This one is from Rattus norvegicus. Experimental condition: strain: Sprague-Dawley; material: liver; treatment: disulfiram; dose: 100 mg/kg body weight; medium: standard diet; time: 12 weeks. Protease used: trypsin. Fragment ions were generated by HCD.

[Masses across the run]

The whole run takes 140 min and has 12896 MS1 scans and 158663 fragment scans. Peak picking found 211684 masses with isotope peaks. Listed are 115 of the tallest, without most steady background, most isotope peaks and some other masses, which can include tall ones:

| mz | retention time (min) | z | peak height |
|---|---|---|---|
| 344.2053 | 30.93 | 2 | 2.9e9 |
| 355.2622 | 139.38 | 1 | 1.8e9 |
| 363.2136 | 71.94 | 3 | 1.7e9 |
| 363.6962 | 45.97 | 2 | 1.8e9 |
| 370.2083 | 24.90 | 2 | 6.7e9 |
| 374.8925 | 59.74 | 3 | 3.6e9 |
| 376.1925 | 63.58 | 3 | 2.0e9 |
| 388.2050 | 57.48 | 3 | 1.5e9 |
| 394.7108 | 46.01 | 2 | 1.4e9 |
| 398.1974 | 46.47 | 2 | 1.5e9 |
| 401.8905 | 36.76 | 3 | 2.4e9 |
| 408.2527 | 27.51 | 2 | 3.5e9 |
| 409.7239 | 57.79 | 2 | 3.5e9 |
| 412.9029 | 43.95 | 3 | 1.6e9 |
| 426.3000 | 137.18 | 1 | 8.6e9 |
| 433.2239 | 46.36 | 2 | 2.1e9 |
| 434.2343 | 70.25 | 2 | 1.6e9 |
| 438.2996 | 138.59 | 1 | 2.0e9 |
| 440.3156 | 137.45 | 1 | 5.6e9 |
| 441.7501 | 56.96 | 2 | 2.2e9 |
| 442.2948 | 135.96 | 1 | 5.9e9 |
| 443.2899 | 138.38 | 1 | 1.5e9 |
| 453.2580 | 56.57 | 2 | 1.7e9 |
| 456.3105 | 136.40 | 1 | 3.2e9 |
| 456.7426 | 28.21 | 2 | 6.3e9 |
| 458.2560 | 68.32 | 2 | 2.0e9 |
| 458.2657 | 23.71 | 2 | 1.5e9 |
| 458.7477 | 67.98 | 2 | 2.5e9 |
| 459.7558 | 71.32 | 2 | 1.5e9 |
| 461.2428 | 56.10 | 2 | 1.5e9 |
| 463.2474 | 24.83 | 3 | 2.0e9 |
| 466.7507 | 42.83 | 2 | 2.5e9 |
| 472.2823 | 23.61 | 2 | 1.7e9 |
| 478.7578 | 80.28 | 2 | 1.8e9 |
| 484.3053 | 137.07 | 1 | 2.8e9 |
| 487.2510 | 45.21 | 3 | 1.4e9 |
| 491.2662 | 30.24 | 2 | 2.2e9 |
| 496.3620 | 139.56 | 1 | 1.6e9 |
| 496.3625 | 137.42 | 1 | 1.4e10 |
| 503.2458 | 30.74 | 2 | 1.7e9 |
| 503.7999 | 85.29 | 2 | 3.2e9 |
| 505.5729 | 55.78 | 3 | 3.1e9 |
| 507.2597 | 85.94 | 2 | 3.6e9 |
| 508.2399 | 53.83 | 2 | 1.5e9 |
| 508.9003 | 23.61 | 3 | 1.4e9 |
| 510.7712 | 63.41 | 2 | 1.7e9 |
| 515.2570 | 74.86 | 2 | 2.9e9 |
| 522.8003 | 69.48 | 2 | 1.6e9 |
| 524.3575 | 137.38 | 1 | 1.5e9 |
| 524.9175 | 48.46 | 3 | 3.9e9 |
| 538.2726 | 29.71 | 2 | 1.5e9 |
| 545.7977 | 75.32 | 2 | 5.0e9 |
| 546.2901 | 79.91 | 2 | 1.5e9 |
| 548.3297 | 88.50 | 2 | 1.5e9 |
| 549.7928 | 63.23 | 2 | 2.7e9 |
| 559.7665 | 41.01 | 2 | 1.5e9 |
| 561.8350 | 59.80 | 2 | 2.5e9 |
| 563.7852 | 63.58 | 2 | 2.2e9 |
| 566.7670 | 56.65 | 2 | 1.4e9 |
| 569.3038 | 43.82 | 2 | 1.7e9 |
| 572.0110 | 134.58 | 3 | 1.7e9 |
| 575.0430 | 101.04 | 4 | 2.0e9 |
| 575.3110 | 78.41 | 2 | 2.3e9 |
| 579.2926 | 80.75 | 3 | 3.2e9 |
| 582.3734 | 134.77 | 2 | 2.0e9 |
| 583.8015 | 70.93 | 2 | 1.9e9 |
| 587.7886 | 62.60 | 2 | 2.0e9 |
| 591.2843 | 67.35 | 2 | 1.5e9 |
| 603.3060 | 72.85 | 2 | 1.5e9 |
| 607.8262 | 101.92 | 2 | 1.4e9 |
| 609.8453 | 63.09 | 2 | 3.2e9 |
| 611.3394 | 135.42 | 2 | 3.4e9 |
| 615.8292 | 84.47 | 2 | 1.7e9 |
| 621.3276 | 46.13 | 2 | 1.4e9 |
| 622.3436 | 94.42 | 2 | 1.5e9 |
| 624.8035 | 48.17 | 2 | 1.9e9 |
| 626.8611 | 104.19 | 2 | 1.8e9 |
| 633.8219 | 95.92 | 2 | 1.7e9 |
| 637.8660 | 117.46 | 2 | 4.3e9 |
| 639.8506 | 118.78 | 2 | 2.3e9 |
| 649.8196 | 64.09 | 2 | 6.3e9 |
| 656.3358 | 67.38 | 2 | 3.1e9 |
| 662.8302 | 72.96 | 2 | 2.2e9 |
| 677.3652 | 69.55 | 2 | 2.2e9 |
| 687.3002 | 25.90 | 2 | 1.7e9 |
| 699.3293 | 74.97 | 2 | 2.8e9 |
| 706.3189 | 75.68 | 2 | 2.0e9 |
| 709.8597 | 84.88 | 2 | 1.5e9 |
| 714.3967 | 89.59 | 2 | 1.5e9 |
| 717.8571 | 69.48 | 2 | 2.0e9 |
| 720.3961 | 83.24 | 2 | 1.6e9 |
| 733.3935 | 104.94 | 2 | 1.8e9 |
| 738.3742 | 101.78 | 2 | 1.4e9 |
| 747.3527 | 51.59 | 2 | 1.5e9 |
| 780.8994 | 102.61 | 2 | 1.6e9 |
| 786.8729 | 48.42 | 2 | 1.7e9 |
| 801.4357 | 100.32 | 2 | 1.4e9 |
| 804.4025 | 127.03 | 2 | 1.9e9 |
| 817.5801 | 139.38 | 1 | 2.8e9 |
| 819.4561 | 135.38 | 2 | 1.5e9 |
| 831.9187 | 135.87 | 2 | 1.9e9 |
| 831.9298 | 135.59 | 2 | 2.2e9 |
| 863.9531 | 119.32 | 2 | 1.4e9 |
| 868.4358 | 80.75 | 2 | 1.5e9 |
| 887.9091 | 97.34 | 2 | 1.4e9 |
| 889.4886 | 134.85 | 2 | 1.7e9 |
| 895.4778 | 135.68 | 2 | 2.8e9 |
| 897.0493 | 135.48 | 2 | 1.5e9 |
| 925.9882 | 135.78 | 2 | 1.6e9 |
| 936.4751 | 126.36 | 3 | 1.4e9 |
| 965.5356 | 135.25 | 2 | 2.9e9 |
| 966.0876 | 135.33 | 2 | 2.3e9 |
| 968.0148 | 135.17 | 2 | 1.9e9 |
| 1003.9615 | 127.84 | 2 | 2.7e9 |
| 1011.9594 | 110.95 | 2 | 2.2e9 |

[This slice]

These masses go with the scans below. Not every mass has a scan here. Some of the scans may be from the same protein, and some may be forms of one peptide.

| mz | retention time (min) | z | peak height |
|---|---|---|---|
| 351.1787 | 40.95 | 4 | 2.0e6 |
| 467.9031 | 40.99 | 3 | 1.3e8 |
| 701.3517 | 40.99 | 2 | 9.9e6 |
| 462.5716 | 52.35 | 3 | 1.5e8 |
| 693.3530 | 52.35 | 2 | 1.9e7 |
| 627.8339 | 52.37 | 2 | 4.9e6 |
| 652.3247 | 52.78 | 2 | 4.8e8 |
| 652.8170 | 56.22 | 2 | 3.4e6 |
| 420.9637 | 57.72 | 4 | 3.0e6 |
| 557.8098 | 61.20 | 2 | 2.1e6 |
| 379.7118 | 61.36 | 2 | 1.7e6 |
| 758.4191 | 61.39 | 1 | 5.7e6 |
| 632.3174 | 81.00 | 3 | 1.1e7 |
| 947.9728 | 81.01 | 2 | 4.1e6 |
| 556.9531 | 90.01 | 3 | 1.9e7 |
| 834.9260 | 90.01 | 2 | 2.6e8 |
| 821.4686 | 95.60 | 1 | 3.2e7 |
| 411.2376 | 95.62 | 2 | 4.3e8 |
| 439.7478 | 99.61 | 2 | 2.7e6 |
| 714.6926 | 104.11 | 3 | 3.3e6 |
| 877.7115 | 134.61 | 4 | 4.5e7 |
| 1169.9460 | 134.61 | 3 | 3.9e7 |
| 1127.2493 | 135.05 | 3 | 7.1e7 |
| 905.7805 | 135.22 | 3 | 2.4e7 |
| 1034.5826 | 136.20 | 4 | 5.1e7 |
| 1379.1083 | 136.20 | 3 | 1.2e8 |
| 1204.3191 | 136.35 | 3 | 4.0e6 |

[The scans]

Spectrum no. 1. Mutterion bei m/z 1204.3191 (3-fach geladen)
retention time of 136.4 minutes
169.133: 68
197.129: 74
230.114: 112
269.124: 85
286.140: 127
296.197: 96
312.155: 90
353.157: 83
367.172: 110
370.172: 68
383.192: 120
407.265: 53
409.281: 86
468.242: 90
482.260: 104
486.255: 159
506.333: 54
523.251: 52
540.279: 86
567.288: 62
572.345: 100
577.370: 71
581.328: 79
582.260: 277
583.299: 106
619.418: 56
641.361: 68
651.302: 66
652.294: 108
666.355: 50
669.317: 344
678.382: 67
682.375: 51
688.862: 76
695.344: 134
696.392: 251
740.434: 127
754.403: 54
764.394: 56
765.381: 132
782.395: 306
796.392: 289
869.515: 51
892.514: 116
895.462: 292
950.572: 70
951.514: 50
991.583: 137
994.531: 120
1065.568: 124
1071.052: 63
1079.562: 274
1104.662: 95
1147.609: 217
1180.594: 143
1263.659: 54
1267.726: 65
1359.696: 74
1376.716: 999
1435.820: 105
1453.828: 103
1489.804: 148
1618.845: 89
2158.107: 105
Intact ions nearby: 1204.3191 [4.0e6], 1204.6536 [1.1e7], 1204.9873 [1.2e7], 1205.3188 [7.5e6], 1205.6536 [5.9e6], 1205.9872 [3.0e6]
Best match: VADLSPIPVVLYSVPGNTGLELPVDAVVTLSQHPN
Confidence: very strong
Also possible: none found
From: 4-hydroxy-2-oxoglutarate aldolase, mitochondrial (Hoga1, A6JHA2)
Annotated peaks: {"internal PV-CO": 169.133, "internal PV": 197.129, "y2": 230.114, "internal PGN": 269.124, "b3": 286.140, "internal PVV": 296.197, "internal PVD": 312.155, "internal SQH": 353.157, "y3": 367.172, "internal PGNT": 370.172, "internal PVDA": 383.192, "internal PIPV": 407.265, "internal IPVV": 409.281, "b5-H2O": 468.242, "internal PVDAV": 482.260, "b5": 486.255, "internal PIPVV": 506.333, "internal PGNTGL": 540.279, "internal PVVLY": 572.345, "internal PVDAVV": 581.328, "y5": 582.260, "internal PIPVVL": 619.418, "b7-H2O": 678.382, "y13++": 688.862, "y6": 695.344, "b7": 696.392, "y7": 796.392, "b9": 892.514, "y8": 895.462, "b10": 991.583, "y9": 994.531, "y10": 1065.568, "y21-NH3++": 1071.052, "y21++": 1079.562, "b11": 1104.662, "y33+++": 1147.609, "y11": 1180.594, "b12": 1267.726, "y13-NH3": 1359.696, "y13": 1376.716, "b14-H2O": 1435.820, "b14": 1453.828, "y14": 1489.804, "y15": 1618.845, "y21": 2158.107}

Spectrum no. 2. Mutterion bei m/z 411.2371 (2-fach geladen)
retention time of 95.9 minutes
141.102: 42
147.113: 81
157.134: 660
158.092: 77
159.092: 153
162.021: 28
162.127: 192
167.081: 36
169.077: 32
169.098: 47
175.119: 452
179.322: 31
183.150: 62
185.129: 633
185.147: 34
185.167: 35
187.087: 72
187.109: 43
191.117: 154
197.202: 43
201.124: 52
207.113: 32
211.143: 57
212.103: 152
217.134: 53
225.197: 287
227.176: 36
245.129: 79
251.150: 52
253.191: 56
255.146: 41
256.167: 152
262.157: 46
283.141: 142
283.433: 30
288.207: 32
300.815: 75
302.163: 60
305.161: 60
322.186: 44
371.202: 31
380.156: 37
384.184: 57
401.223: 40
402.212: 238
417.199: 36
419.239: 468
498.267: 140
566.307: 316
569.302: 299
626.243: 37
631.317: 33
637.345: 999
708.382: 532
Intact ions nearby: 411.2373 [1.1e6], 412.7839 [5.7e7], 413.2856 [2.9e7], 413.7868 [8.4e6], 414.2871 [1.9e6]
Best match: LAAFPFR
Confidence: very strong
Also possible: none found
From: 4-hydroxy-2-oxoglutarate aldolase, mitochondrial (Hoga1, A6JHA2)
Annotated peaks: {"a2": 157.134, "y1-NH3": 158.092, "y1": 175.119, "b2": 185.129, "internal FP-CO": 217.134, "internal FP": 245.129, "b3": 256.167, "y2-NH3": 305.161, "y2": 322.186, "y3-NH3": 402.212, "y3": 419.239, "y4": 566.307, "y5": 637.345, "y6": 708.382}

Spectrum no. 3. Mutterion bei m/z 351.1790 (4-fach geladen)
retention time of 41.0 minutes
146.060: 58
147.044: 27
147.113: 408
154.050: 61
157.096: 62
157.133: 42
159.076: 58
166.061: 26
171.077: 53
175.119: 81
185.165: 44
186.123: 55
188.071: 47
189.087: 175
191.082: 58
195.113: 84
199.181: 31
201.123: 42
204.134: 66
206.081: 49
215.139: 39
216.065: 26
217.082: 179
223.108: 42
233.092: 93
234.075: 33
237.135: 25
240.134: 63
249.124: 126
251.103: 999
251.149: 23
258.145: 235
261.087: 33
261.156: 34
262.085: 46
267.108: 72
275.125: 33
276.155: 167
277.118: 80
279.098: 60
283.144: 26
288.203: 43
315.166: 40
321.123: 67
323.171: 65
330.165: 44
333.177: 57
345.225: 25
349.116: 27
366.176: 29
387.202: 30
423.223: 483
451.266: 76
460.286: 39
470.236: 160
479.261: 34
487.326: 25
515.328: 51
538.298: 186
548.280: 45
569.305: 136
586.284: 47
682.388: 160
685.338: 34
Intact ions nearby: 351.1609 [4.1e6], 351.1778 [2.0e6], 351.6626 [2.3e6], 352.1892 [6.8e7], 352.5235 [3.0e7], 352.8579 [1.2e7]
Best match: M(ox)NSAALIHHYTK
Confidence: strong
Also possible: none found
From: 4-hydroxy-2-oxoglutarate aldolase, mitochondrial (Hoga1, A6JHA2)
Annotated peaks: {"y1": 147.113, "b2": 262.085, "a3": 321.123, "b3": 349.116, "y4": 548.280, "y5": 685.338}

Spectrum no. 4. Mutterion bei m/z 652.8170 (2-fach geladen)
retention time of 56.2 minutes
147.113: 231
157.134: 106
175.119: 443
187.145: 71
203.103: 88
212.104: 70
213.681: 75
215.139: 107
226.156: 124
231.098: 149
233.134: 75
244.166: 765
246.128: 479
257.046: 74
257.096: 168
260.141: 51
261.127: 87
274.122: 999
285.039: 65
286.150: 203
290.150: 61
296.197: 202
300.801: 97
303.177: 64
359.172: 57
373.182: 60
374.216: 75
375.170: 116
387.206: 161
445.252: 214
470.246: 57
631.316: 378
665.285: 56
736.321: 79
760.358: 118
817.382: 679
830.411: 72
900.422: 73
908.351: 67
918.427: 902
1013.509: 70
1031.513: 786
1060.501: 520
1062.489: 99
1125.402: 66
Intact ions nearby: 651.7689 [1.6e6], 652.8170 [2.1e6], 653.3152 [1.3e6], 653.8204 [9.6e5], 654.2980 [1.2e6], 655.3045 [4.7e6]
Best match: LC(cam)LTGQ(deam)GEAAQR
Confidence: very strong
Also possible: none found
From: 4-hydroxy-2-oxoglutarate aldolase, mitochondrial (Hoga1, A6JHA2)
Annotated peaks: {"y1": 175.119, "internal LT-CO": 187.145, "internal LT": 215.139, "a2": 246.128, "b2": 274.122, "y2-NH3": 286.150, "y2": 303.177, "y3": 374.216, "internal C(cam)LT": 375.170, "b3": 387.206, "y4": 445.252, "b4-H2O": 470.246, "y6": 631.316, "y7": 760.358, "y8": 817.382, "y9-H2O": 900.422, "y9": 918.427, "y10-H2O": 1013.509, "y10": 1031.513}

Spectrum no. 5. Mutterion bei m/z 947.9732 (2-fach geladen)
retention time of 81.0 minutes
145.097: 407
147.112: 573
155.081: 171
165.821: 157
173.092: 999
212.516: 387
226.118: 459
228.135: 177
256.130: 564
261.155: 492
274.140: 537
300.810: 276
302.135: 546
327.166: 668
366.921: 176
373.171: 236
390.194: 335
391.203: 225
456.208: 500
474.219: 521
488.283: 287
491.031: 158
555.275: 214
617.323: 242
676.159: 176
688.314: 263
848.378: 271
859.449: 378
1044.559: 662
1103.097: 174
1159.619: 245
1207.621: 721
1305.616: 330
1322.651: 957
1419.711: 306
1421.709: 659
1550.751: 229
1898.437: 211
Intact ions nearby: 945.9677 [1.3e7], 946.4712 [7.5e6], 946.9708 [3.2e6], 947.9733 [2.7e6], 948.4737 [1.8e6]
Best match: TATAEVDYGKLEENLNK
Confidence: very strong
Also possible: none found
From: 4-hydroxy-2-oxoglutarate aldolase, mitochondrial (Hoga1, A6JHA2)
Annotated peaks: {"a2": 145.097, "y1": 147.112, "b2-H2O": 155.081, "b2": 173.092, "internal NL": 228.135, "b3-H2O": 256.130, "y2": 261.155, "b3": 274.140, "internal TAE": 302.135, "b4-H2O": 327.166, "internal ATAE": 373.171, "b5-H2O": 456.208, "b5": 474.219, "y4": 488.283, "b6-H2O": 555.275, "y5": 617.323, "b7": 688.314, "y7": 859.449, "y9": 1044.559, "y10": 1207.621, "y11-NH3": 1305.616, "y11": 1322.651, "y12": 1421.709, "y13": 1550.751}

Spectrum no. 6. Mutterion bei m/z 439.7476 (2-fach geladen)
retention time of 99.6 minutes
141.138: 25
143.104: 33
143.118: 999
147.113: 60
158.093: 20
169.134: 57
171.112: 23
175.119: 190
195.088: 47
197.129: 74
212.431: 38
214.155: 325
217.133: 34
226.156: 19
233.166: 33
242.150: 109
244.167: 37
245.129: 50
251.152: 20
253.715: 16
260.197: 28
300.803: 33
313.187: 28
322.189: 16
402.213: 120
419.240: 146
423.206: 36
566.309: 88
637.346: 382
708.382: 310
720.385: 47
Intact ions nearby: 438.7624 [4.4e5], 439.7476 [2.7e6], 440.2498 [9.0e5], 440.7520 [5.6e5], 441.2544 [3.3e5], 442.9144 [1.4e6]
Relative to scan 2, this peptide measures about 57.02 Da heavier. The peaks in common include that scan's y1, y2, y3, y4, y5 and y6. Shifted by that mass: that scan's b2 to 242.150, b3 to 313.187.
Best match: (cam)-LAAFPFR
Confidence: strong
Also possible: none found
From: 4-hydroxy-2-oxoglutarate aldolase, mitochondrial (Hoga1, A6JHA2)
Annotated peaks: {"a1": 143.118, "y1-NH3": 158.093, "b1": 171.112, "y1": 175.119, "a2": 214.155, "internal FP-CO": 217.133, "b2": 242.150, "internal FP": 245.129, "b3": 313.187, "y2": 322.189, "y3-NH3": 402.213, "y3": 419.240, "y4": 566.309, "y5": 637.346, "y6": 708.382}

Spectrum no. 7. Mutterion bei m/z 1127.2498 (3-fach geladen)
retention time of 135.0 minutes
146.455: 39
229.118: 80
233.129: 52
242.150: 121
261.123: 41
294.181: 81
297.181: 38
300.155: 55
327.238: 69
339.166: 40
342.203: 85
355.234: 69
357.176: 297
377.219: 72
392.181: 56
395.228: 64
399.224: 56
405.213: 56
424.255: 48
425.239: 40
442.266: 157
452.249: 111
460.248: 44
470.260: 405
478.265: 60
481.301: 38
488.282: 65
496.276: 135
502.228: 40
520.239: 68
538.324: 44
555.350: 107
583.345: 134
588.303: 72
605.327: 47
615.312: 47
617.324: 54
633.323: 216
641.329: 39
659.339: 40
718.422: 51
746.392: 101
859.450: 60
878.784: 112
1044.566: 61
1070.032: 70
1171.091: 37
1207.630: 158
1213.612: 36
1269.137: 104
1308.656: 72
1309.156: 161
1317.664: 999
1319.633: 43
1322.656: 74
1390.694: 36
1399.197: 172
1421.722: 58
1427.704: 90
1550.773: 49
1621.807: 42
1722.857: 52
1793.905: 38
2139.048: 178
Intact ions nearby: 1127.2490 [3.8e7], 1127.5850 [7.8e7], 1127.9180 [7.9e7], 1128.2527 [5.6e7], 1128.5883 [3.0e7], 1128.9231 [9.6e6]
Against scan 5, the neutral mass is about 1484.80 Da heavier. Shared peaks include scan 5's y4, y5, y7, y9, y10, y11, y12 and y13.
Best match: IDIAGIYPPVTTPFTATAEVDYGKLEENLNK
Confidence: very strong
Also possible: none found
From: 4-hydroxy-2-oxoglutarate aldolase, mitochondrial (Hoga1, A6JHA2)
Annotated peaks: {"b2": 229.118, "internal YP-CO": 233.129, "internal IAG": 242.150, "internal YP": 261.123, "internal PPV": 294.181, "internal DIA": 300.155, "internal ENL-H2O": 339.166, "b3": 342.203, "internal IAGI": 355.234, "internal ENL": 357.176, "b4-H2O": 395.228, "internal PVTT": 399.224, "internal AGIY": 405.213, "a5": 442.266, "b5-H2O": 452.249, "b5": 470.260, "y4": 488.282, "internal PPVTT": 496.276, "a6": 555.350, "b6": 583.345, "y5": 617.324, "y7": 859.450, "y9": 1044.566, "y19++": 1070.032, "y21++": 1171.091, "y10": 1207.630, "y23++": 1269.137, "y24-H2O++": 1308.656, "y24-H2O++ M+1": 1309.156, "y11": 1322.656, "y25-NH3++": 1390.694, "y25++": 1399.197, "y12": 1421.722, "y13": 1550.773, "y14": 1621.807, "y15": 1722.857, "y16": 1793.905, "y19": 2139.048}

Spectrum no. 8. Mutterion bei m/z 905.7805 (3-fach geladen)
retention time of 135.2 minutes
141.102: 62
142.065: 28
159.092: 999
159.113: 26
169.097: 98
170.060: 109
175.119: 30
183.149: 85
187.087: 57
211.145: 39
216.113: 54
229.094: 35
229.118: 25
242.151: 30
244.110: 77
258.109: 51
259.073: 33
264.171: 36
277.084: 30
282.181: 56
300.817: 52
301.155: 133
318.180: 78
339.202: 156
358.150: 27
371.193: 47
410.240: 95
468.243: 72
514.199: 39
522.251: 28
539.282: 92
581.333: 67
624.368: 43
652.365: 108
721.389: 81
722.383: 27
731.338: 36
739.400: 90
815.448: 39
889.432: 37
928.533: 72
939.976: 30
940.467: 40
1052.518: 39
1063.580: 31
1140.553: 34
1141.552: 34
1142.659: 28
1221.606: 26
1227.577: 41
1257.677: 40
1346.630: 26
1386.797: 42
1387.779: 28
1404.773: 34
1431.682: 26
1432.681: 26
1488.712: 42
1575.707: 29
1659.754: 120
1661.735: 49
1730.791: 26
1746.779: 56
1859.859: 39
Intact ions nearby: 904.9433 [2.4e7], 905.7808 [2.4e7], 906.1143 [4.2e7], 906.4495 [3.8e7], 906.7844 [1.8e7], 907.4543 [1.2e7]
Best match: APLQELSPSEEEALRLDFSNNGWL
Confidence: strong
Also possible: none found
From: 4-hydroxy-2-oxoglutarate aldolase, mitochondrial (Hoga1, A6JHA2)
Annotated peaks: {"a2": 141.102, "immonium W": 159.092, "b2": 169.097, "internal PL-CO": 183.149, "internal PL": 211.145, "internal GW-CO": 216.113, "internal NN": 229.094, "internal LD": 229.118, "internal LQ": 242.151, "internal GW": 244.110, "internal QE": 258.109, "b3-H2O": 264.171, "b3": 282.181, "y2": 318.180, "internal PLQ": 339.202, "internal NGW": 358.150, "internal LQE": 371.193, "b4": 410.240, "internal PLQE": 468.243, "b5-NH3": 522.251, "b5": 539.282, "internal PLQEL": 581.333, "a6": 624.368, "b6": 652.365, "b7-H2O": 721.389, "b7": 739.400, "b17++": 939.976, "b10": 1052.518, "y10": 1221.606}

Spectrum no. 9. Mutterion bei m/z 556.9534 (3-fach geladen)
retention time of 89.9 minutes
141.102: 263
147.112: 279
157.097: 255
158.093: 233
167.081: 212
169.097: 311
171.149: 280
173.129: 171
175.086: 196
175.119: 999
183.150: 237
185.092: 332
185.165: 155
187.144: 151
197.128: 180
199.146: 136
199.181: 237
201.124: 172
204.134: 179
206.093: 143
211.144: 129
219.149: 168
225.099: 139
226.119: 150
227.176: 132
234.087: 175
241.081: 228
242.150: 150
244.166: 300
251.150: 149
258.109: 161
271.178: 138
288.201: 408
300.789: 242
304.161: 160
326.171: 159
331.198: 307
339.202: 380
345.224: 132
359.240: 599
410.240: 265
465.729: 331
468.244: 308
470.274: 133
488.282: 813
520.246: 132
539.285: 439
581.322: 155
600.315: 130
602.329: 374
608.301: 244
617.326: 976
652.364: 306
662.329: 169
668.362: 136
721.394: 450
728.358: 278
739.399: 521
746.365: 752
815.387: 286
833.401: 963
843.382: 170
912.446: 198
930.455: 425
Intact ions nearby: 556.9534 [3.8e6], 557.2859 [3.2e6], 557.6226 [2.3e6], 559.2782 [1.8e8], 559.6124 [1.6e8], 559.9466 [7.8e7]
Against scan 8, the neutral mass is about 1046.48 Da lighter. The peaks in common include scan 8's b2, b4, b5, b6 and b7. Shifted by that mass: scan 8's y10 to 175.119 (y1 here).
Best match: APLQELSPSEEEALR
Confidence: very strong
Also possible: none found
From: 4-hydroxy-2-oxoglutarate aldolase, mitochondrial (Hoga1, A6JHA2)
Annotated peaks: {"a2": 141.102, "internal SP-CO": 157.097, "y1-NH3": 158.093, "internal SP-H2O": 167.081, "b2": 169.097, "internal LS-CO": 173.129, "y1": 175.119, "internal PL-CO": 183.150, "internal SP": 185.092, "internal LS": 201.124, "internal PL": 211.144, "internal LQ": 242.150, "internal QE": 258.109, "y2-NH3": 271.178, "y2": 288.201, "internal PLQ": 339.202, "y3": 359.240, "b4": 410.240, "y8++": 465.729, "internal PLQE": 468.244, "y4-H2O": 470.274, "y4": 488.282, "b5": 539.285, "y5": 617.326, "b6": 652.364, "internal PLQELS": 668.362, "b7-H2O": 721.394, "y6-H2O": 728.358, "b7": 739.399, "y6": 746.365, "y7-H2O": 815.387, "y7": 833.401, "y8-H2O": 912.446, "y8": 930.455}

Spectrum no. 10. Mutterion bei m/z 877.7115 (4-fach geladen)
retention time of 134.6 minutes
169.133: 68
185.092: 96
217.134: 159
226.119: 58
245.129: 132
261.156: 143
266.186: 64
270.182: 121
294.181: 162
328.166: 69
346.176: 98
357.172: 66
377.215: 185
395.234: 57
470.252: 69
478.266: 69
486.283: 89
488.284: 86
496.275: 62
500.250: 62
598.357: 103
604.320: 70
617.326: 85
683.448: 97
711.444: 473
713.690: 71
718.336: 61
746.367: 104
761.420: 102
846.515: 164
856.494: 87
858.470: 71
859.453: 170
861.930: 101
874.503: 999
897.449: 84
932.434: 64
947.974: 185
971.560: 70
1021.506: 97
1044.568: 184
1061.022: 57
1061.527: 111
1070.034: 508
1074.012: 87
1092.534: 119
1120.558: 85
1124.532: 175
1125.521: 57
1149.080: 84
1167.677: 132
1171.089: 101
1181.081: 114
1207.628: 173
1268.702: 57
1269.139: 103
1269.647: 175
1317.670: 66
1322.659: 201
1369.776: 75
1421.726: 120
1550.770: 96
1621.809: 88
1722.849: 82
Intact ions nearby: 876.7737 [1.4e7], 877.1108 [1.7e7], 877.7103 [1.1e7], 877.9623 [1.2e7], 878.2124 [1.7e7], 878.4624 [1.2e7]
Against scan 7, this peptide measures about 128.09 Da heavier. The peaks in common include that scan's y11, y12, y13, y14, y15, y19++, y21++ and y23++. Shifted by that mass: that scan's b5 to 598.357 (b6 here), b6 to 711.444 (b7 here).
Best match: KIDIAGIYPPVTTPFTATAEVDYGKLEENLNK
Confidence: very strong
Also possible: none found
From: 4-hydroxy-2-oxoglutarate aldolase, mitochondrial (Hoga1, A6JHA2)
Annotated peaks: {"internal PF-CO": 217.134, "internal PF": 245.129, "y2": 261.156, "internal PPV": 294.181, "internal TPF-H2O": 328.166, "internal TPF": 346.176, "b9++": 486.283, "y4": 488.284, "internal PPVTT": 496.275, "b6": 598.357, "y10++": 604.320, "y5": 617.326, "a7": 683.448, "b7": 711.444, "y19+++": 713.690, "y6": 746.367, "a8": 846.515, "b8-H2O": 856.494, "y7": 859.453, "y15++": 861.930, "b8": 874.503, "y16++": 897.449, "y17++": 947.974, "b9": 971.560, "y18++": 1021.506, "y9": 1044.568, "y19-H2O++": 1061.022, "y19-NH3++": 1061.527, "y19++": 1070.034, "y20++": 1120.558, "b11": 1167.677, "y21++": 1171.089, "y10": 1207.628, "y23++": 1269.139, "y23++ M+1": 1269.647, "y24++": 1317.670, "y11": 1322.659, "b13": 1369.776, "y12": 1421.726, "y13": 1550.770, "y14": 1621.809, "y15": 1722.849}

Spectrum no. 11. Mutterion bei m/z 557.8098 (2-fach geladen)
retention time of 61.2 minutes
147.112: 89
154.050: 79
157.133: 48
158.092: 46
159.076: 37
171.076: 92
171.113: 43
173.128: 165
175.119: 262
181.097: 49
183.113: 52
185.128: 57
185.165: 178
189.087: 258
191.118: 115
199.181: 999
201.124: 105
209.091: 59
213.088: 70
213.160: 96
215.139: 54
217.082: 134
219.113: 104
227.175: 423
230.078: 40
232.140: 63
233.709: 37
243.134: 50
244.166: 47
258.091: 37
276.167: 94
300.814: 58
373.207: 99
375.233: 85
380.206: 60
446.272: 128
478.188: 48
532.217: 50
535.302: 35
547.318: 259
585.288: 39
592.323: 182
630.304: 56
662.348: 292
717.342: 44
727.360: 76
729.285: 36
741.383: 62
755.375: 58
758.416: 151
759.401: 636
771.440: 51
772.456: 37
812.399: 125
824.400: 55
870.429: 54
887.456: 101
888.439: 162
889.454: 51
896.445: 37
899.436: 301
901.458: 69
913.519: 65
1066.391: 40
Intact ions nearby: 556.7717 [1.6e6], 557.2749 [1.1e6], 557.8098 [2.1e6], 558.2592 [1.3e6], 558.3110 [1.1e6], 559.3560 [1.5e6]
Best match: LIEPN(deam)TAVTR
Confidence: very strong
Also possible: none found
From: 4-hydroxy-2-oxoglutarate aldolase, mitochondrial (Hoga1, A6JHA2)
Annotated peaks: {"y1-NH3": 158.092, "internal AV": 171.113, "internal VT-CO": 173.128, "y1": 175.119, "internal VT-H2O": 183.113, "internal N(deam)T-CO": 189.087, "a2": 199.181, "internal VT": 201.124, "internal PN(deam)": 213.088, "internal IE-CO": 215.139, "internal N(deam)T": 217.082, "b2": 227.175, "internal IE": 243.134, "y2": 276.167, "internal TAVT": 373.207, "y3": 375.233, "y7++": 380.206, "y4": 446.272, "y5": 547.318, "internal PN(deam)TAVT": 585.288, "y6": 662.348, "y7-H2O": 741.383, "y7": 759.401, "y8-H2O": 870.429, "y8": 888.439}

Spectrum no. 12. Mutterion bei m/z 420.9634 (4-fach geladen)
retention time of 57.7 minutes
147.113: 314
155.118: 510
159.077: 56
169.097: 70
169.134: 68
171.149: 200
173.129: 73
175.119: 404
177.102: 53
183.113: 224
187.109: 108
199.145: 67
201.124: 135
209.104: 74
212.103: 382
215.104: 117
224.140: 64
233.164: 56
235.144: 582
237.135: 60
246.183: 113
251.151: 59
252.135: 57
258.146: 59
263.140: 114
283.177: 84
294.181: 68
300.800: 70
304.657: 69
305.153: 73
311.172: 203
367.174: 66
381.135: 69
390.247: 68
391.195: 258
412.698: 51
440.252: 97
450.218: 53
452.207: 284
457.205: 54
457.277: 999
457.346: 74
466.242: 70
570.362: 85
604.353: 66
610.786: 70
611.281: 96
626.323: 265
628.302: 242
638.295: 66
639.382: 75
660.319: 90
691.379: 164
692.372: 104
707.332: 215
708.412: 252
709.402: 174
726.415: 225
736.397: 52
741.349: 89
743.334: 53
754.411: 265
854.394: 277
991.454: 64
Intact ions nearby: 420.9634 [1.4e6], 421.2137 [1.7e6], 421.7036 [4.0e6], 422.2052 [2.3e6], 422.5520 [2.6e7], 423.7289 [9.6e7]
Best match: VYVVGTAHFSDDSKR
Confidence: very strong
Also possible: none found
From: TraB domain containing (Trabd, A0ABK0M1Y9)
Annotated peaks: {"y4+++": 169.097, "y1": 175.119, "a2": 235.144, "internal VGT": 258.146, "b2": 263.140, "internal GTAH": 367.174, "y3": 390.247, "y11++": 610.786, "y12++": 660.319, "y6": 707.332, "y7": 854.394, "y8": 991.454}

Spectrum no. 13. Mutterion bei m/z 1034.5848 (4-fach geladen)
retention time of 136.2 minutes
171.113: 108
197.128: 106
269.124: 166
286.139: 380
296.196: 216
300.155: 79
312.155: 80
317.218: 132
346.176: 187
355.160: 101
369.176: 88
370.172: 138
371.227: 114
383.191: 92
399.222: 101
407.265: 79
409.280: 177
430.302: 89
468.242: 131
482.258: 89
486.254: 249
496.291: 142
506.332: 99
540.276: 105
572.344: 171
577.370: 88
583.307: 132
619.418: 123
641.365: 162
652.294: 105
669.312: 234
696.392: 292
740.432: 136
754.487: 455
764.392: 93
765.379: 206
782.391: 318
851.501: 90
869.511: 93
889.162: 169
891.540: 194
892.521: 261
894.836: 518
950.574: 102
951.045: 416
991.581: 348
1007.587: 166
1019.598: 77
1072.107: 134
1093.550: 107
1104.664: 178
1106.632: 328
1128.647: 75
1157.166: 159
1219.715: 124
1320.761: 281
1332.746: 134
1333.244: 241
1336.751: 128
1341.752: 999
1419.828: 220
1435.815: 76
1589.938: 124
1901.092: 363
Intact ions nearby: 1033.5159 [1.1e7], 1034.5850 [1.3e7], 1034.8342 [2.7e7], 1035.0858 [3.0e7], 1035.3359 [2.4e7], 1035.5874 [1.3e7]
Compared with scan 1, this peptide measures about 524.37 Da heavier. Recurring here: that scan's b3, b5, b7, b9, b10 and b11. Shifted by that mass: that scan's y2 to 754.487 (y7 here), y3 to 891.540 (y8 here), y5 to 1106.632 (y10 here), y6 to 1219.715 (y11 here), y7 to 1320.761 (y12 here).
Best match: VADLSPIPVVLYSVPGNTGLELPVDAVVTLSQHPNIIGLK
Confidence: very strong
Also possible: none found
From: 4-hydroxy-2-oxoglutarate aldolase, mitochondrial (Hoga1, A6JHA2)
Annotated peaks: {"b2": 171.113, "internal PV": 197.128, "internal PGN": 269.124, "b3": 286.139, "internal PVV": 296.196, "internal ADL": 300.155, "internal PVD": 312.155, "y3": 317.218, "internal PGNT": 370.172, "a4": 371.227, "internal PVDA": 383.191, "b4": 399.222, "internal PIPV": 407.265, "internal IPVV": 409.280, "y4": 430.302, "b5-H2O": 468.242, "internal PVDAV": 482.258, "b5": 486.254, "internal PIPVV": 506.332, "internal PGNTGL": 540.276, "internal PVVLY": 572.344, "b6": 583.307, "internal PIPVVL": 619.418, "b7": 696.392, "y7": 754.487, "y8": 891.540, "b9": 892.521, "y26+++": 894.836, "y18++": 951.045, "b10": 991.581, "y19++": 1007.587, "y9": 1019.598, "y20++": 1072.107, "b11": 1104.664, "y10": 1106.632, "y21++": 1128.647, "y22++": 1157.166, "y11": 1219.715, "y12": 1320.761, "y26-H2O++": 1332.746, "y26-H2O++ M+1": 1333.244, "b13-H2O": 1336.751, "y26++": 1341.752, "y13": 1419.828, "b14-H2O": 1435.815, "y15": 1589.938, "y18": 1901.092}

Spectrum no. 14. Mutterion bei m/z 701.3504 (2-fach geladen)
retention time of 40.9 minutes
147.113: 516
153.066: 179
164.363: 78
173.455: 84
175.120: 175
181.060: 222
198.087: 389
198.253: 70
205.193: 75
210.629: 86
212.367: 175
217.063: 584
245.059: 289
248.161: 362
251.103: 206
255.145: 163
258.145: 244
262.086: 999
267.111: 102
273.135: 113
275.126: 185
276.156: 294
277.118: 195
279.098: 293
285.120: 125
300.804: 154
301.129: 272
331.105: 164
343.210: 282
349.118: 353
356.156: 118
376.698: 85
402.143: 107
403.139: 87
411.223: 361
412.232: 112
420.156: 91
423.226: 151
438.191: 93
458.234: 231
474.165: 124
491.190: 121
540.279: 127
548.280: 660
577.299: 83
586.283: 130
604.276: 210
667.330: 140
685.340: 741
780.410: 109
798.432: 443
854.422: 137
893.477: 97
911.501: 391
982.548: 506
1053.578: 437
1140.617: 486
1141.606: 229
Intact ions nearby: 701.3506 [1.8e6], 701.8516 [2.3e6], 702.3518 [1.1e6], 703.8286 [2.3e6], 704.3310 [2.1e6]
Same neutral mass as scan 3, at another charge and at about the same time. The peaks in common include scan 3's b2, b3, y1, y4 and y5.
Best match: M(ox)NSAALIHHYTK
Confidence: very strong
Also possible: none found
From: 4-hydroxy-2-oxoglutarate aldolase, mitochondrial (Hoga1, A6JHA2)
Annotated peaks: {"y1": 147.113, "b2-CH4SO": 198.087, "b2-NH3": 245.059, "y2": 248.161, "b2": 262.086, "internal HY-CO": 273.135, "internal HH": 275.126, "b3-CH4SO": 285.120, "internal HY": 301.129, "b3-H2O": 331.105, "b3": 349.118, "b4-CH4SO": 356.156, "b4-H2O": 402.143, "y3": 411.223, "b4": 420.156, "internal HHY": 438.191, "b5-NH3": 474.165, "b5": 491.190, "b6-CH4SO": 540.279, "y4": 548.280, "b6": 604.276, "y5-H2O": 667.330, "y5": 685.340, "y6-H2O": 780.410, "y6": 798.432, "b8": 854.422, "y7": 911.501, "y8": 982.548, "y9": 1053.578, "y10": 1140.617}

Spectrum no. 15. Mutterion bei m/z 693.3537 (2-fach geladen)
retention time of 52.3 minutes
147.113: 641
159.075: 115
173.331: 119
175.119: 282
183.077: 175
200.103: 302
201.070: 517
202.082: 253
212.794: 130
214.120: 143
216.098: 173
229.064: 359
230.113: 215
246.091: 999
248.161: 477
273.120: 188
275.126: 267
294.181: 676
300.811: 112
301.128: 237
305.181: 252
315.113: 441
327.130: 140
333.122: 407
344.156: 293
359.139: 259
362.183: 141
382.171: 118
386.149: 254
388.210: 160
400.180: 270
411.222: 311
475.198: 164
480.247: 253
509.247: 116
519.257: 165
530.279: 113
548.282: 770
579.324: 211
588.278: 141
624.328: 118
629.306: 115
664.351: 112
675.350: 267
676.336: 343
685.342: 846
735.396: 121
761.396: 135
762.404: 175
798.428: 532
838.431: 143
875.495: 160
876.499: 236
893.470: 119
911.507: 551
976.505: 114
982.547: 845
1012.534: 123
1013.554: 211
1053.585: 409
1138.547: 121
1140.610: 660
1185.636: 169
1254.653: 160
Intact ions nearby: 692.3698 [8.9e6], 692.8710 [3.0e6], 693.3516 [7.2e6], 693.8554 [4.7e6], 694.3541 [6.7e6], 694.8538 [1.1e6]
Compared with scan 14, the neutral mass is about 15.99 Da lighter. The peaks in common include scan 14's y3, y4, y5, y6, y7, y8, y9 and y10. Shifted by that mass: that scan's b2 to 246.091, b3 to 333.122, b5 to 475.198, b6 to 588.278, b8 to 838.431.
Best match: MNSAALIHHYTK
Confidence: very strong
Also possible: none found
From: 4-hydroxy-2-oxoglutarate aldolase, mitochondrial (Hoga1, A6JHA2)
Annotated peaks: {"y1": 147.113, "internal SA": 159.075, "internal NS": 202.082, "b2-NH3": 229.064, "internal SAA": 230.113, "b2": 246.091, "y2": 248.161, "internal NSA": 273.120, "internal HH": 275.126, "internal HY": 301.128, "b3-H2O": 315.113, "b3": 333.122, "internal NSAA": 344.156, "b4-H2O": 386.149, "internal IHH": 388.210, "y3": 411.222, "b5": 475.198, "y4-H2O": 530.279, "y4": 548.282, "b6": 588.278, "y5": 685.342, "y6": 798.428, "b8": 838.431, "y7": 911.507, "y8": 982.547, "y9": 1053.585, "b10": 1138.547, "y10": 1140.610, "y11": 1254.653}

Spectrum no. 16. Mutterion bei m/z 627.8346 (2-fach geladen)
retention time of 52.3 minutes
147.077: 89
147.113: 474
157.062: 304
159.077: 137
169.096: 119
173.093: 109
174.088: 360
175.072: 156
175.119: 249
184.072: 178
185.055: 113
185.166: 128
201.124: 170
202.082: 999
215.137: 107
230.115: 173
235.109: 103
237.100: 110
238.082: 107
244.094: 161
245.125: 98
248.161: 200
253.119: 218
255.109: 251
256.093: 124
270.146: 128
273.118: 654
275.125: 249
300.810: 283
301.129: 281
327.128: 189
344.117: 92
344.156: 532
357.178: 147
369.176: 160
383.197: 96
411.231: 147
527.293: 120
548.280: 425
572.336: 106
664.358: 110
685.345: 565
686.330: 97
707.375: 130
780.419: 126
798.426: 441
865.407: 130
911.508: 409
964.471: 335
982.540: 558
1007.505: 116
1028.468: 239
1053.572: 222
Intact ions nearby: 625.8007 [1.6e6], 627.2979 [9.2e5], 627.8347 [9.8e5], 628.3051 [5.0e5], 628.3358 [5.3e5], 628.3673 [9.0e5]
Compared with scan 15, the neutral mass is about 131.04 Da lighter. The two peak together, so the shorter may have broken off the longer in the ion source. The peaks in common include that scan's y2, y3, y4, y5, y6, y7, y8 and y9. Moved by the same mass: scan 15's b3 to 202.082 (b2 here), b5 to 344.156 (b4 here), b10 to 1007.505 (b9 here).
Best match: NSAALIHHYTK
Confidence: very strong
Also possible: none found
From: 4-hydroxy-2-oxoglutarate aldolase, mitochondrial (Hoga1, A6JHA2)
Annotated peaks: {"y1": 147.113, "internal SA": 159.077, "a2": 174.088, "b2-H2O": 184.072, "b2-NH3": 185.055, "b2": 202.082, "internal SAA": 230.115, "a3": 245.125, "y2": 248.161, "b3-H2O": 255.109, "b3-NH3": 256.093, "b3": 273.118, "internal HH": 275.125, "internal HY": 301.129, "b4-NH3": 327.128, "b4": 344.156, "y3": 411.231, "y9++": 527.293, "y4": 548.280, "y5": 685.345, "b7": 707.375, "y6-H2O": 780.419, "y6": 798.426, "y7": 911.508, "y8": 982.540, "b9": 1007.505, "y9": 1053.572}

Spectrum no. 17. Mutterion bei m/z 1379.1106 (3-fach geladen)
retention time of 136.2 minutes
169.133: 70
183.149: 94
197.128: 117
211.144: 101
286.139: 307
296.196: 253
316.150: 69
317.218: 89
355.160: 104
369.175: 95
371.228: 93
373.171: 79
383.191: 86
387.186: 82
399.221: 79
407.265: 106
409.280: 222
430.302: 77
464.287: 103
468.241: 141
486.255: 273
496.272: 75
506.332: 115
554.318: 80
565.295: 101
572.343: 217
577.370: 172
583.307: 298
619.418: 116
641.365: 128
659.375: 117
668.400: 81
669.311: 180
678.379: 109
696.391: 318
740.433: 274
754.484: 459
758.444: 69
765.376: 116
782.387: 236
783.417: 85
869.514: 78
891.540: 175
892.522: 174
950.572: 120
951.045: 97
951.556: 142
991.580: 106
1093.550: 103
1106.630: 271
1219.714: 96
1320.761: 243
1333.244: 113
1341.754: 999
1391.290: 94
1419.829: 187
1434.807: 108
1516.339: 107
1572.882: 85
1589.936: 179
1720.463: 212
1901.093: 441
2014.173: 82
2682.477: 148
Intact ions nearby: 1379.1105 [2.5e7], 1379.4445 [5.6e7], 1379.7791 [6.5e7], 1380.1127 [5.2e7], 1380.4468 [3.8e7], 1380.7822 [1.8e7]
The same neutral mass as scan 13, at another charge and at about the same time. Recurring here: that scan's y10, y11, y12, y13, y15, y18, y18++ and y26++.
Best match: VADLSPIPVVLYSVPGNTGLELPVDAVVTLSQHPNIIGLK
Confidence: very strong
Also possible: none found
From: 4-hydroxy-2-oxoglutarate aldolase, mitochondrial (Hoga1, A6JHA2)
Annotated peaks: {"internal PV-CO": 169.133, "internal PI-CO": 183.149, "internal PV": 197.128, "internal PI": 211.144, "b3": 286.139, "internal PVV": 296.196, "internal DLS": 316.150, "y3": 317.218, "a4": 371.228, "internal PVDA": 383.191, "internal ADLS": 387.186, "b4": 399.221, "internal PIPV": 407.265, "internal IPVV": 409.280, "y4": 430.302, "b5-H2O": 468.241, "b5": 486.255, "internal PIPVV": 506.332, "b6-H2O": 565.295, "internal PVVLY": 572.343, "b6": 583.307, "internal PIPVVL": 619.418, "internal PVVLYS": 659.375, "a7": 668.400, "b7-H2O": 678.379, "b7": 696.391, "y7": 754.484, "y8": 891.540, "y18++": 951.045, "b10": 991.580, "y10": 1106.630, "y11": 1219.714, "y12": 1320.761, "y26++": 1341.754, "y13": 1419.829, "y15": 1589.936, "y33++": 1720.463, "y18": 1901.093, "y19": 2014.173, "y26": 2682.477}

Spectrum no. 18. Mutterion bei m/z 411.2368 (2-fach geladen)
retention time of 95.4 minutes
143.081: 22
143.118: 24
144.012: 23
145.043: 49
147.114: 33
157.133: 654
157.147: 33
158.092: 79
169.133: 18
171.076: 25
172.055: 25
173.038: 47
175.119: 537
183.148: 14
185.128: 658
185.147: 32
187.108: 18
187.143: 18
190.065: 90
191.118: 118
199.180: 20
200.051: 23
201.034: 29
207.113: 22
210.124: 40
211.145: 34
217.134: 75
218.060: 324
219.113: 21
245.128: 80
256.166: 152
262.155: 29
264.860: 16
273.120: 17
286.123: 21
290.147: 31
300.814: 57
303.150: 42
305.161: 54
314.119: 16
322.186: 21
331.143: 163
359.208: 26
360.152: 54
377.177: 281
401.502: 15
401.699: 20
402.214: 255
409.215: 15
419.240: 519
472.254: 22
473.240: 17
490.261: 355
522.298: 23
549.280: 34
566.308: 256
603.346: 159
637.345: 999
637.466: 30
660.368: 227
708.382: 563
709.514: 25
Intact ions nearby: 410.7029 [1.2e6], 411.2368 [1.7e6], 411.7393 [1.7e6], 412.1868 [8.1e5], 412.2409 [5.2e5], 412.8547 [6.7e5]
The same precursor as scan 2. The peaks in common include scan 2's b2, b3, y1, y2, y3, y4, y5 and y6.
Best match: LAAFPFR
Confidence: very strong
Also possible: none found
From: 4-hydroxy-2-oxoglutarate aldolase, mitochondrial (Hoga1, A6JHA2)
Annotated peaks: {"internal AA": 143.081, "a2": 157.133, "y1-NH3": 158.092, "y1": 175.119, "b2": 185.128, "internal AF-CO": 191.118, "internal FP-CO": 217.134, "internal AF": 219.113, "internal FP": 245.128, "b3": 256.166, "internal AAF": 290.147, "y2-NH3": 305.161, "y2": 322.186, "y3-NH3": 402.214, "y3": 419.240, "y4-NH3": 549.280, "y4": 566.308, "y5": 637.345, "y6": 708.382}

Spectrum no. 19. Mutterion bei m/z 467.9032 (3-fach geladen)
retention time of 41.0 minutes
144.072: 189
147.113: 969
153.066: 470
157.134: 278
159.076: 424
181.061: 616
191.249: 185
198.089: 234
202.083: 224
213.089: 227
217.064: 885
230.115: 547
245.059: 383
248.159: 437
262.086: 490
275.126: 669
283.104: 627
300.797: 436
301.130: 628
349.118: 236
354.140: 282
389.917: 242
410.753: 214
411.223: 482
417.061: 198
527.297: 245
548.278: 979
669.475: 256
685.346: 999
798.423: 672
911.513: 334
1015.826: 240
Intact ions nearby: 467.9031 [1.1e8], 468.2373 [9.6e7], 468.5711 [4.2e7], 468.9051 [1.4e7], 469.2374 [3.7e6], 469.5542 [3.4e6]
The same neutral mass as scan 3, in a different charge state and at about the same time. Shared peaks include scan 3's b2, b3, y1, y4 and y5.
Best match: M(ox)NSAALIHHYTK
Confidence: very strong
Also possible: none found
From: 4-hydroxy-2-oxoglutarate aldolase, mitochondrial (Hoga1, A6JHA2)
Annotated peaks: {"y1": 147.113, "internal SA": 159.076, "b2-CH4SO": 198.089, "internal NS": 202.083, "internal SAA": 230.115, "b2-NH3": 245.059, "y2": 248.159, "b2": 262.086, "internal HH": 275.126, "internal HY": 301.130, "b3": 349.118, "y3": 411.223, "y9++": 527.297, "y4": 548.278, "y5": 685.346, "y6": 798.423, "y7": 911.513}

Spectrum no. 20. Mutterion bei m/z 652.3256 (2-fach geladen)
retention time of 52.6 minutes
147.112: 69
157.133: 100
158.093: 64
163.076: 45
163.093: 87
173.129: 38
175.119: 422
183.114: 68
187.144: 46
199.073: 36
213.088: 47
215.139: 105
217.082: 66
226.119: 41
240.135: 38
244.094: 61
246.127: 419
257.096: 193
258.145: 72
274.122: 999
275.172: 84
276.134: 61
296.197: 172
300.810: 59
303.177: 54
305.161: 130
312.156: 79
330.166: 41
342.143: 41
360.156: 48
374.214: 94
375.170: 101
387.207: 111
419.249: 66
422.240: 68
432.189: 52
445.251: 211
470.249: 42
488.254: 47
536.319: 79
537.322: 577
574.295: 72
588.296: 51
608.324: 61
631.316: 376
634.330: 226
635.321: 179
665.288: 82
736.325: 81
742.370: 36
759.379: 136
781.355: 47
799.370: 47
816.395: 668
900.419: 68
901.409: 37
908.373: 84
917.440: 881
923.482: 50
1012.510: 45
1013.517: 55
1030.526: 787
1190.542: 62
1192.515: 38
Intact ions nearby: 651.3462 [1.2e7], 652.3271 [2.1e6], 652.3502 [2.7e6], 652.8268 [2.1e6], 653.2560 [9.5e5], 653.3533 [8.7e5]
Against scan 4, this peptide measures about 0.98 Da lighter. Shared peaks include that scan's b2, b3, y1, y2, y3, y4 and y6. Moved by the same mass: scan 4's y7 to 759.379, y8 to 816.395, y9 to 917.440, y10 to 1030.526.
Best match: LC(cam)LTGQGEAAQR
Confidence: very strong
Also possible: none found
From: 4-hydroxy-2-oxoglutarate aldolase, mitochondrial (Hoga1, A6JHA2)
Annotated peaks: {"y1-NH3": 158.093, "y1": 175.119, "internal LT-CO": 187.144, "internal LT": 215.139, "a2": 246.127, "b2": 274.122, "y2": 303.177, "y3": 374.214, "internal C(cam)LT": 375.170, "b3": 387.207, "internal C(cam)LTG": 432.189, "y4": 445.251, "b4": 488.254, "y5": 574.295, "y6": 631.316, "y7": 759.379, "y8-NH3": 799.370, "y8": 816.395, "y9-NH3": 900.419, "y9": 917.440, "y10-H2O": 1012.510, "y10-H2O M+1": 1013.517, "y10": 1030.526}

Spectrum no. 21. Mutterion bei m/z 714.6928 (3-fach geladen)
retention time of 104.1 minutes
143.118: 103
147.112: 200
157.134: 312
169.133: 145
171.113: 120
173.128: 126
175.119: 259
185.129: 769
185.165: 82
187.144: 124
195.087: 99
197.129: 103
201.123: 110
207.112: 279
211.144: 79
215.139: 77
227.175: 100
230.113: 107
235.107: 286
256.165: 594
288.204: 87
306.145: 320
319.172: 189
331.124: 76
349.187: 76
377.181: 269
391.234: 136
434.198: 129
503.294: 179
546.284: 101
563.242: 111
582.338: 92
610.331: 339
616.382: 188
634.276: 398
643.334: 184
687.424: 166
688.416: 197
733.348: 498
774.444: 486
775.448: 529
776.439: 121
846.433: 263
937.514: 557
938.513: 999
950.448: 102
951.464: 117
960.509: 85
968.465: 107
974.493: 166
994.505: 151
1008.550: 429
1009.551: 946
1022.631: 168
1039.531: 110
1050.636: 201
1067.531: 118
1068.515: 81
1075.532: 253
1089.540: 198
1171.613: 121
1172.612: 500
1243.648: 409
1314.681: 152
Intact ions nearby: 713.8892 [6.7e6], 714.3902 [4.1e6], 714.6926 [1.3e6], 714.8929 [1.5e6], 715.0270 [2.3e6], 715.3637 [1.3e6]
Best match: ERPNLPC(cam)TVTQLVAEDGSR
Confidence: very strong
Also possible: none found
From: TraB domain containing (Trabd, A0ABK0M1Y9)
Annotated peaks: {"y1": 175.119, "y3": 319.172, "y4": 434.198, "y5": 563.242, "a5": 582.338, "b5": 610.331, "y6": 634.276, "y7": 733.348, "y8": 846.433, "b8-H2O": 950.448, "b8": 968.465, "y9": 974.493, "a9": 1039.531, "b9": 1067.531, "y10": 1075.532}
Probably mixed in: IAAYAYSALSQIR, 2+, precursor 713.89. Ions: b2 185.129, b3 256.165, y2 288.204, y4 503.294, y5 616.382, y7 774.444, y8 937.514, y9 1008.550, y10 1171.613

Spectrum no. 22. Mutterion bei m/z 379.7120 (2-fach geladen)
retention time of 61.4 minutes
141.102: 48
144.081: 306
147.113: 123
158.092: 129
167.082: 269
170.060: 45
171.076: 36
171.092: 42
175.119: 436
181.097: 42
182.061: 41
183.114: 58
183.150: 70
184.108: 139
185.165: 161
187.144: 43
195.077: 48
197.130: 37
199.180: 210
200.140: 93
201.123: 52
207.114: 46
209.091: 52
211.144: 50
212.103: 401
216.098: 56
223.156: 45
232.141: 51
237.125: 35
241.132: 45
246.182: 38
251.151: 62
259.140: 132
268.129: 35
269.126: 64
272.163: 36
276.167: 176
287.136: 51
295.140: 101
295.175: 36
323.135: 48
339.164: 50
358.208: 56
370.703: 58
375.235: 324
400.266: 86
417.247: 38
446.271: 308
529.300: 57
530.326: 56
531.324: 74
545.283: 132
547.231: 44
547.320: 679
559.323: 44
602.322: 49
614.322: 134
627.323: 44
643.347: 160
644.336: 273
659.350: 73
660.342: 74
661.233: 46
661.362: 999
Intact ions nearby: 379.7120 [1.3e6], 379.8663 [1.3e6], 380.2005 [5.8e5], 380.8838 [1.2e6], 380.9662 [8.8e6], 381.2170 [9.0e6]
Relative to scan 11, the neutral mass is about 356.20 Da lighter. Recurring here: scan 11's y1, y2, y3, y4 and y5.
Best match: PNTAVTR
Confidence: very strong
Also possible: none found
From: 4-hydroxy-2-oxoglutarate aldolase, mitochondrial (Hoga1, A6JHA2)
Annotated peaks: {"y1-NH3": 158.092, "y1": 175.119, "internal VT-H2O": 183.114, "a2": 184.108, "b2-NH3": 195.077, "internal VT": 201.123, "b2": 212.103, "internal NT": 216.098, "y2-NH3": 259.140, "internal NTA-H2O": 269.126, "internal TAV": 272.163, "y2": 276.167, "internal NTA": 287.136, "b3-H2O": 295.140, "y3-NH3": 358.208, "prec-H2O++": 370.703, "y3": 375.235, "y4": 446.271, "y5": 547.320, "y6-H2O": 643.347, "y6-NH3": 644.336, "y6": 661.362}

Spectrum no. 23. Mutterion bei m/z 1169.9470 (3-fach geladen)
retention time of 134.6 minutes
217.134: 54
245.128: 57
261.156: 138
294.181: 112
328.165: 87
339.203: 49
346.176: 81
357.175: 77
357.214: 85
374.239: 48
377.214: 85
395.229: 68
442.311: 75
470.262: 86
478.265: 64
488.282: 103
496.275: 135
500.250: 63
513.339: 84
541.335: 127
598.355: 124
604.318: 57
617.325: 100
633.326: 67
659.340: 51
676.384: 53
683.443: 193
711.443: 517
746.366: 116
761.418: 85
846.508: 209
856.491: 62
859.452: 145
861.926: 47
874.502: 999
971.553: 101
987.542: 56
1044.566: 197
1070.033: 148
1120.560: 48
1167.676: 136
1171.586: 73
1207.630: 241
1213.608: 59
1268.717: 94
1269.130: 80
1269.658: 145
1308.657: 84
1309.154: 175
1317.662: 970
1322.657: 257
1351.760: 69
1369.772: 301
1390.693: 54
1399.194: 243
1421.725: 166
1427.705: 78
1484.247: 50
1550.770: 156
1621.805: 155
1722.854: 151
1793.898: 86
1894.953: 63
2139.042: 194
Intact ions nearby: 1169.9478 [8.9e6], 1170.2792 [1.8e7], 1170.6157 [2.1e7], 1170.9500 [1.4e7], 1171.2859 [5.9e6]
Same neutral mass as scan 10, in a different charge state and at about the same time. The peaks in common include that scan's y13, y14, y15, y15++, y19++, y20++, y23++ and y24++.
Best match: KIDIAGIYPPVTTPFTATAEVDYGKLEENLNK
Confidence: very strong
Also possible: none found
From: 4-hydroxy-2-oxoglutarate aldolase, mitochondrial (Hoga1, A6JHA2)
Annotated peaks: {"internal PF-CO": 217.134, "internal PF": 245.128, "y2": 261.156, "internal PPV": 294.181, "internal TPF-H2O": 328.165, "b3-H2O": 339.203, "internal TPF": 346.176, "internal ENL": 357.175, "b3": 357.214, "y3": 374.239, "internal PPVT": 395.229, "y4": 488.282, "internal PPVTT": 496.275, "a5": 513.339, "b5": 541.335, "b6": 598.355, "y10++": 604.318, "y5": 617.325, "b13-H2O++": 676.384, "a7": 683.443, "b7": 711.443, "y6": 746.366, "a8": 846.508, "b8-H2O": 856.491, "y7": 859.452, "y15++": 861.926, "b8": 874.502, "b9": 971.553, "y8": 987.542, "y9": 1044.566, "y19++": 1070.033, "y20++": 1120.560, "b11": 1167.676, "y10": 1207.630, "b12": 1268.717, "y23++": 1269.130, "y24-H2O++": 1308.657, "y24-NH3++": 1309.154, "y24++": 1317.662, "y11": 1322.657, "b13-H2O": 1351.760, "b13": 1369.772, "y25-NH3++": 1390.693, "y25++": 1399.194, "y12": 1421.725, "y27++": 1484.247, "y13": 1550.770, "y14": 1621.805, "y15": 1722.854, "y16": 1793.898, "y17": 1894.953, "y19": 2139.042}

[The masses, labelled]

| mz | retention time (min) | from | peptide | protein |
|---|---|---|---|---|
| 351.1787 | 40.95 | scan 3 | M(ox)NSAALIHHYTK | Hoga1 |
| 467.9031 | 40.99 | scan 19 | M(ox)NSAALIHHYTK | Hoga1 |
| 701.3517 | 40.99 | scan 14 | M(ox)NSAALIHHYTK | Hoga1 |
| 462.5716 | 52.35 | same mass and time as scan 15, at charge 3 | MNSAALIHHYTK | Hoga1 |
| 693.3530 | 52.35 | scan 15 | MNSAALIHHYTK | Hoga1 |
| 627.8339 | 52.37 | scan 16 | NSAALIHHYTK | Hoga1 |
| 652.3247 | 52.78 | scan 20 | LC(cam)LTGQGEAAQR | Hoga1 |
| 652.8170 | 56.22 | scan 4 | LC(cam)LTGQ(deam)GEAAQR | Hoga1 |
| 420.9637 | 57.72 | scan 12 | VYVVGTAHFSDDSKR | Trabd |
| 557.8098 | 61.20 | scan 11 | LIEPN(deam)TAVTR | Hoga1 |
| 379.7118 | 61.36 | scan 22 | PNTAVTR | Hoga1 |
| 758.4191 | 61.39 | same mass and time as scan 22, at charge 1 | PNTAVTR | Hoga1 |
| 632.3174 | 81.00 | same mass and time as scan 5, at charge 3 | TATAEVDYGKLEENLNK | Hoga1 |
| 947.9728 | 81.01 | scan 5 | TATAEVDYGKLEENLNK | Hoga1 |
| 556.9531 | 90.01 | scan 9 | APLQELSPSEEEALR | Hoga1 |
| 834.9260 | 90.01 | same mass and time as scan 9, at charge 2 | APLQELSPSEEEALR | Hoga1 |
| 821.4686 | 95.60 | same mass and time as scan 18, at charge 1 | LAAFPFR | Hoga1 |
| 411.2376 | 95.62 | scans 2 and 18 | LAAFPFR | Hoga1 |
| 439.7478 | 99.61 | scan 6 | (cam)-LAAFPFR | Hoga1 |
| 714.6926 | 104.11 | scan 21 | ERPNLPC(cam)TVTQLVAEDGSR | Trabd |
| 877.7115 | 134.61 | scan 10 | KIDIAGIYPPVTTPFTATAEVDYGKLEENLNK | Hoga1 |
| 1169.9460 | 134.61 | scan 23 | KIDIAGIYPPVTTPFTATAEVDYGKLEENLNK | Hoga1 |
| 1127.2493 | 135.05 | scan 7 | IDIAGIYPPVTTPFTATAEVDYGKLEENLNK | Hoga1 |
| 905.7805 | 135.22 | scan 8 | APLQELSPSEEEALRLDFSNNGWL | Hoga1 |
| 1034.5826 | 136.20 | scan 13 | VADLSPIPVVLYSVPGNTGLELPVDAVVTLSQHPNIIGLK | Hoga1 |
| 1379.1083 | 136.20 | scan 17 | VADLSPIPVVLYSVPGNTGLELPVDAVVTLSQHPNIIGLK | Hoga1 |
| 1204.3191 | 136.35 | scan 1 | VADLSPIPVVLYSVPGNTGLELPVDAVVTLSQHPN | Hoga1 |

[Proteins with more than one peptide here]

- Scans 1, 2, 3, 4, 5, 6, 7, 8, 9, 10, 11, 13, 14, 15, 16, 17, 18, 19, 20, 22 and 23: 13 peptides of 4-hydroxy-2-oxoglutarate aldolase, mitochondrial (Hoga1, A6JHA2). These scans cover residues 26-64, 139-190, 250-261, 266-275 and 298-321 of its 321 residues.
- Scans 12 and 21: 2 peptides of TraB domain containing (Trabd, A0ABK0M1Y9). These scans cover residues 87-120 of its 408 residues.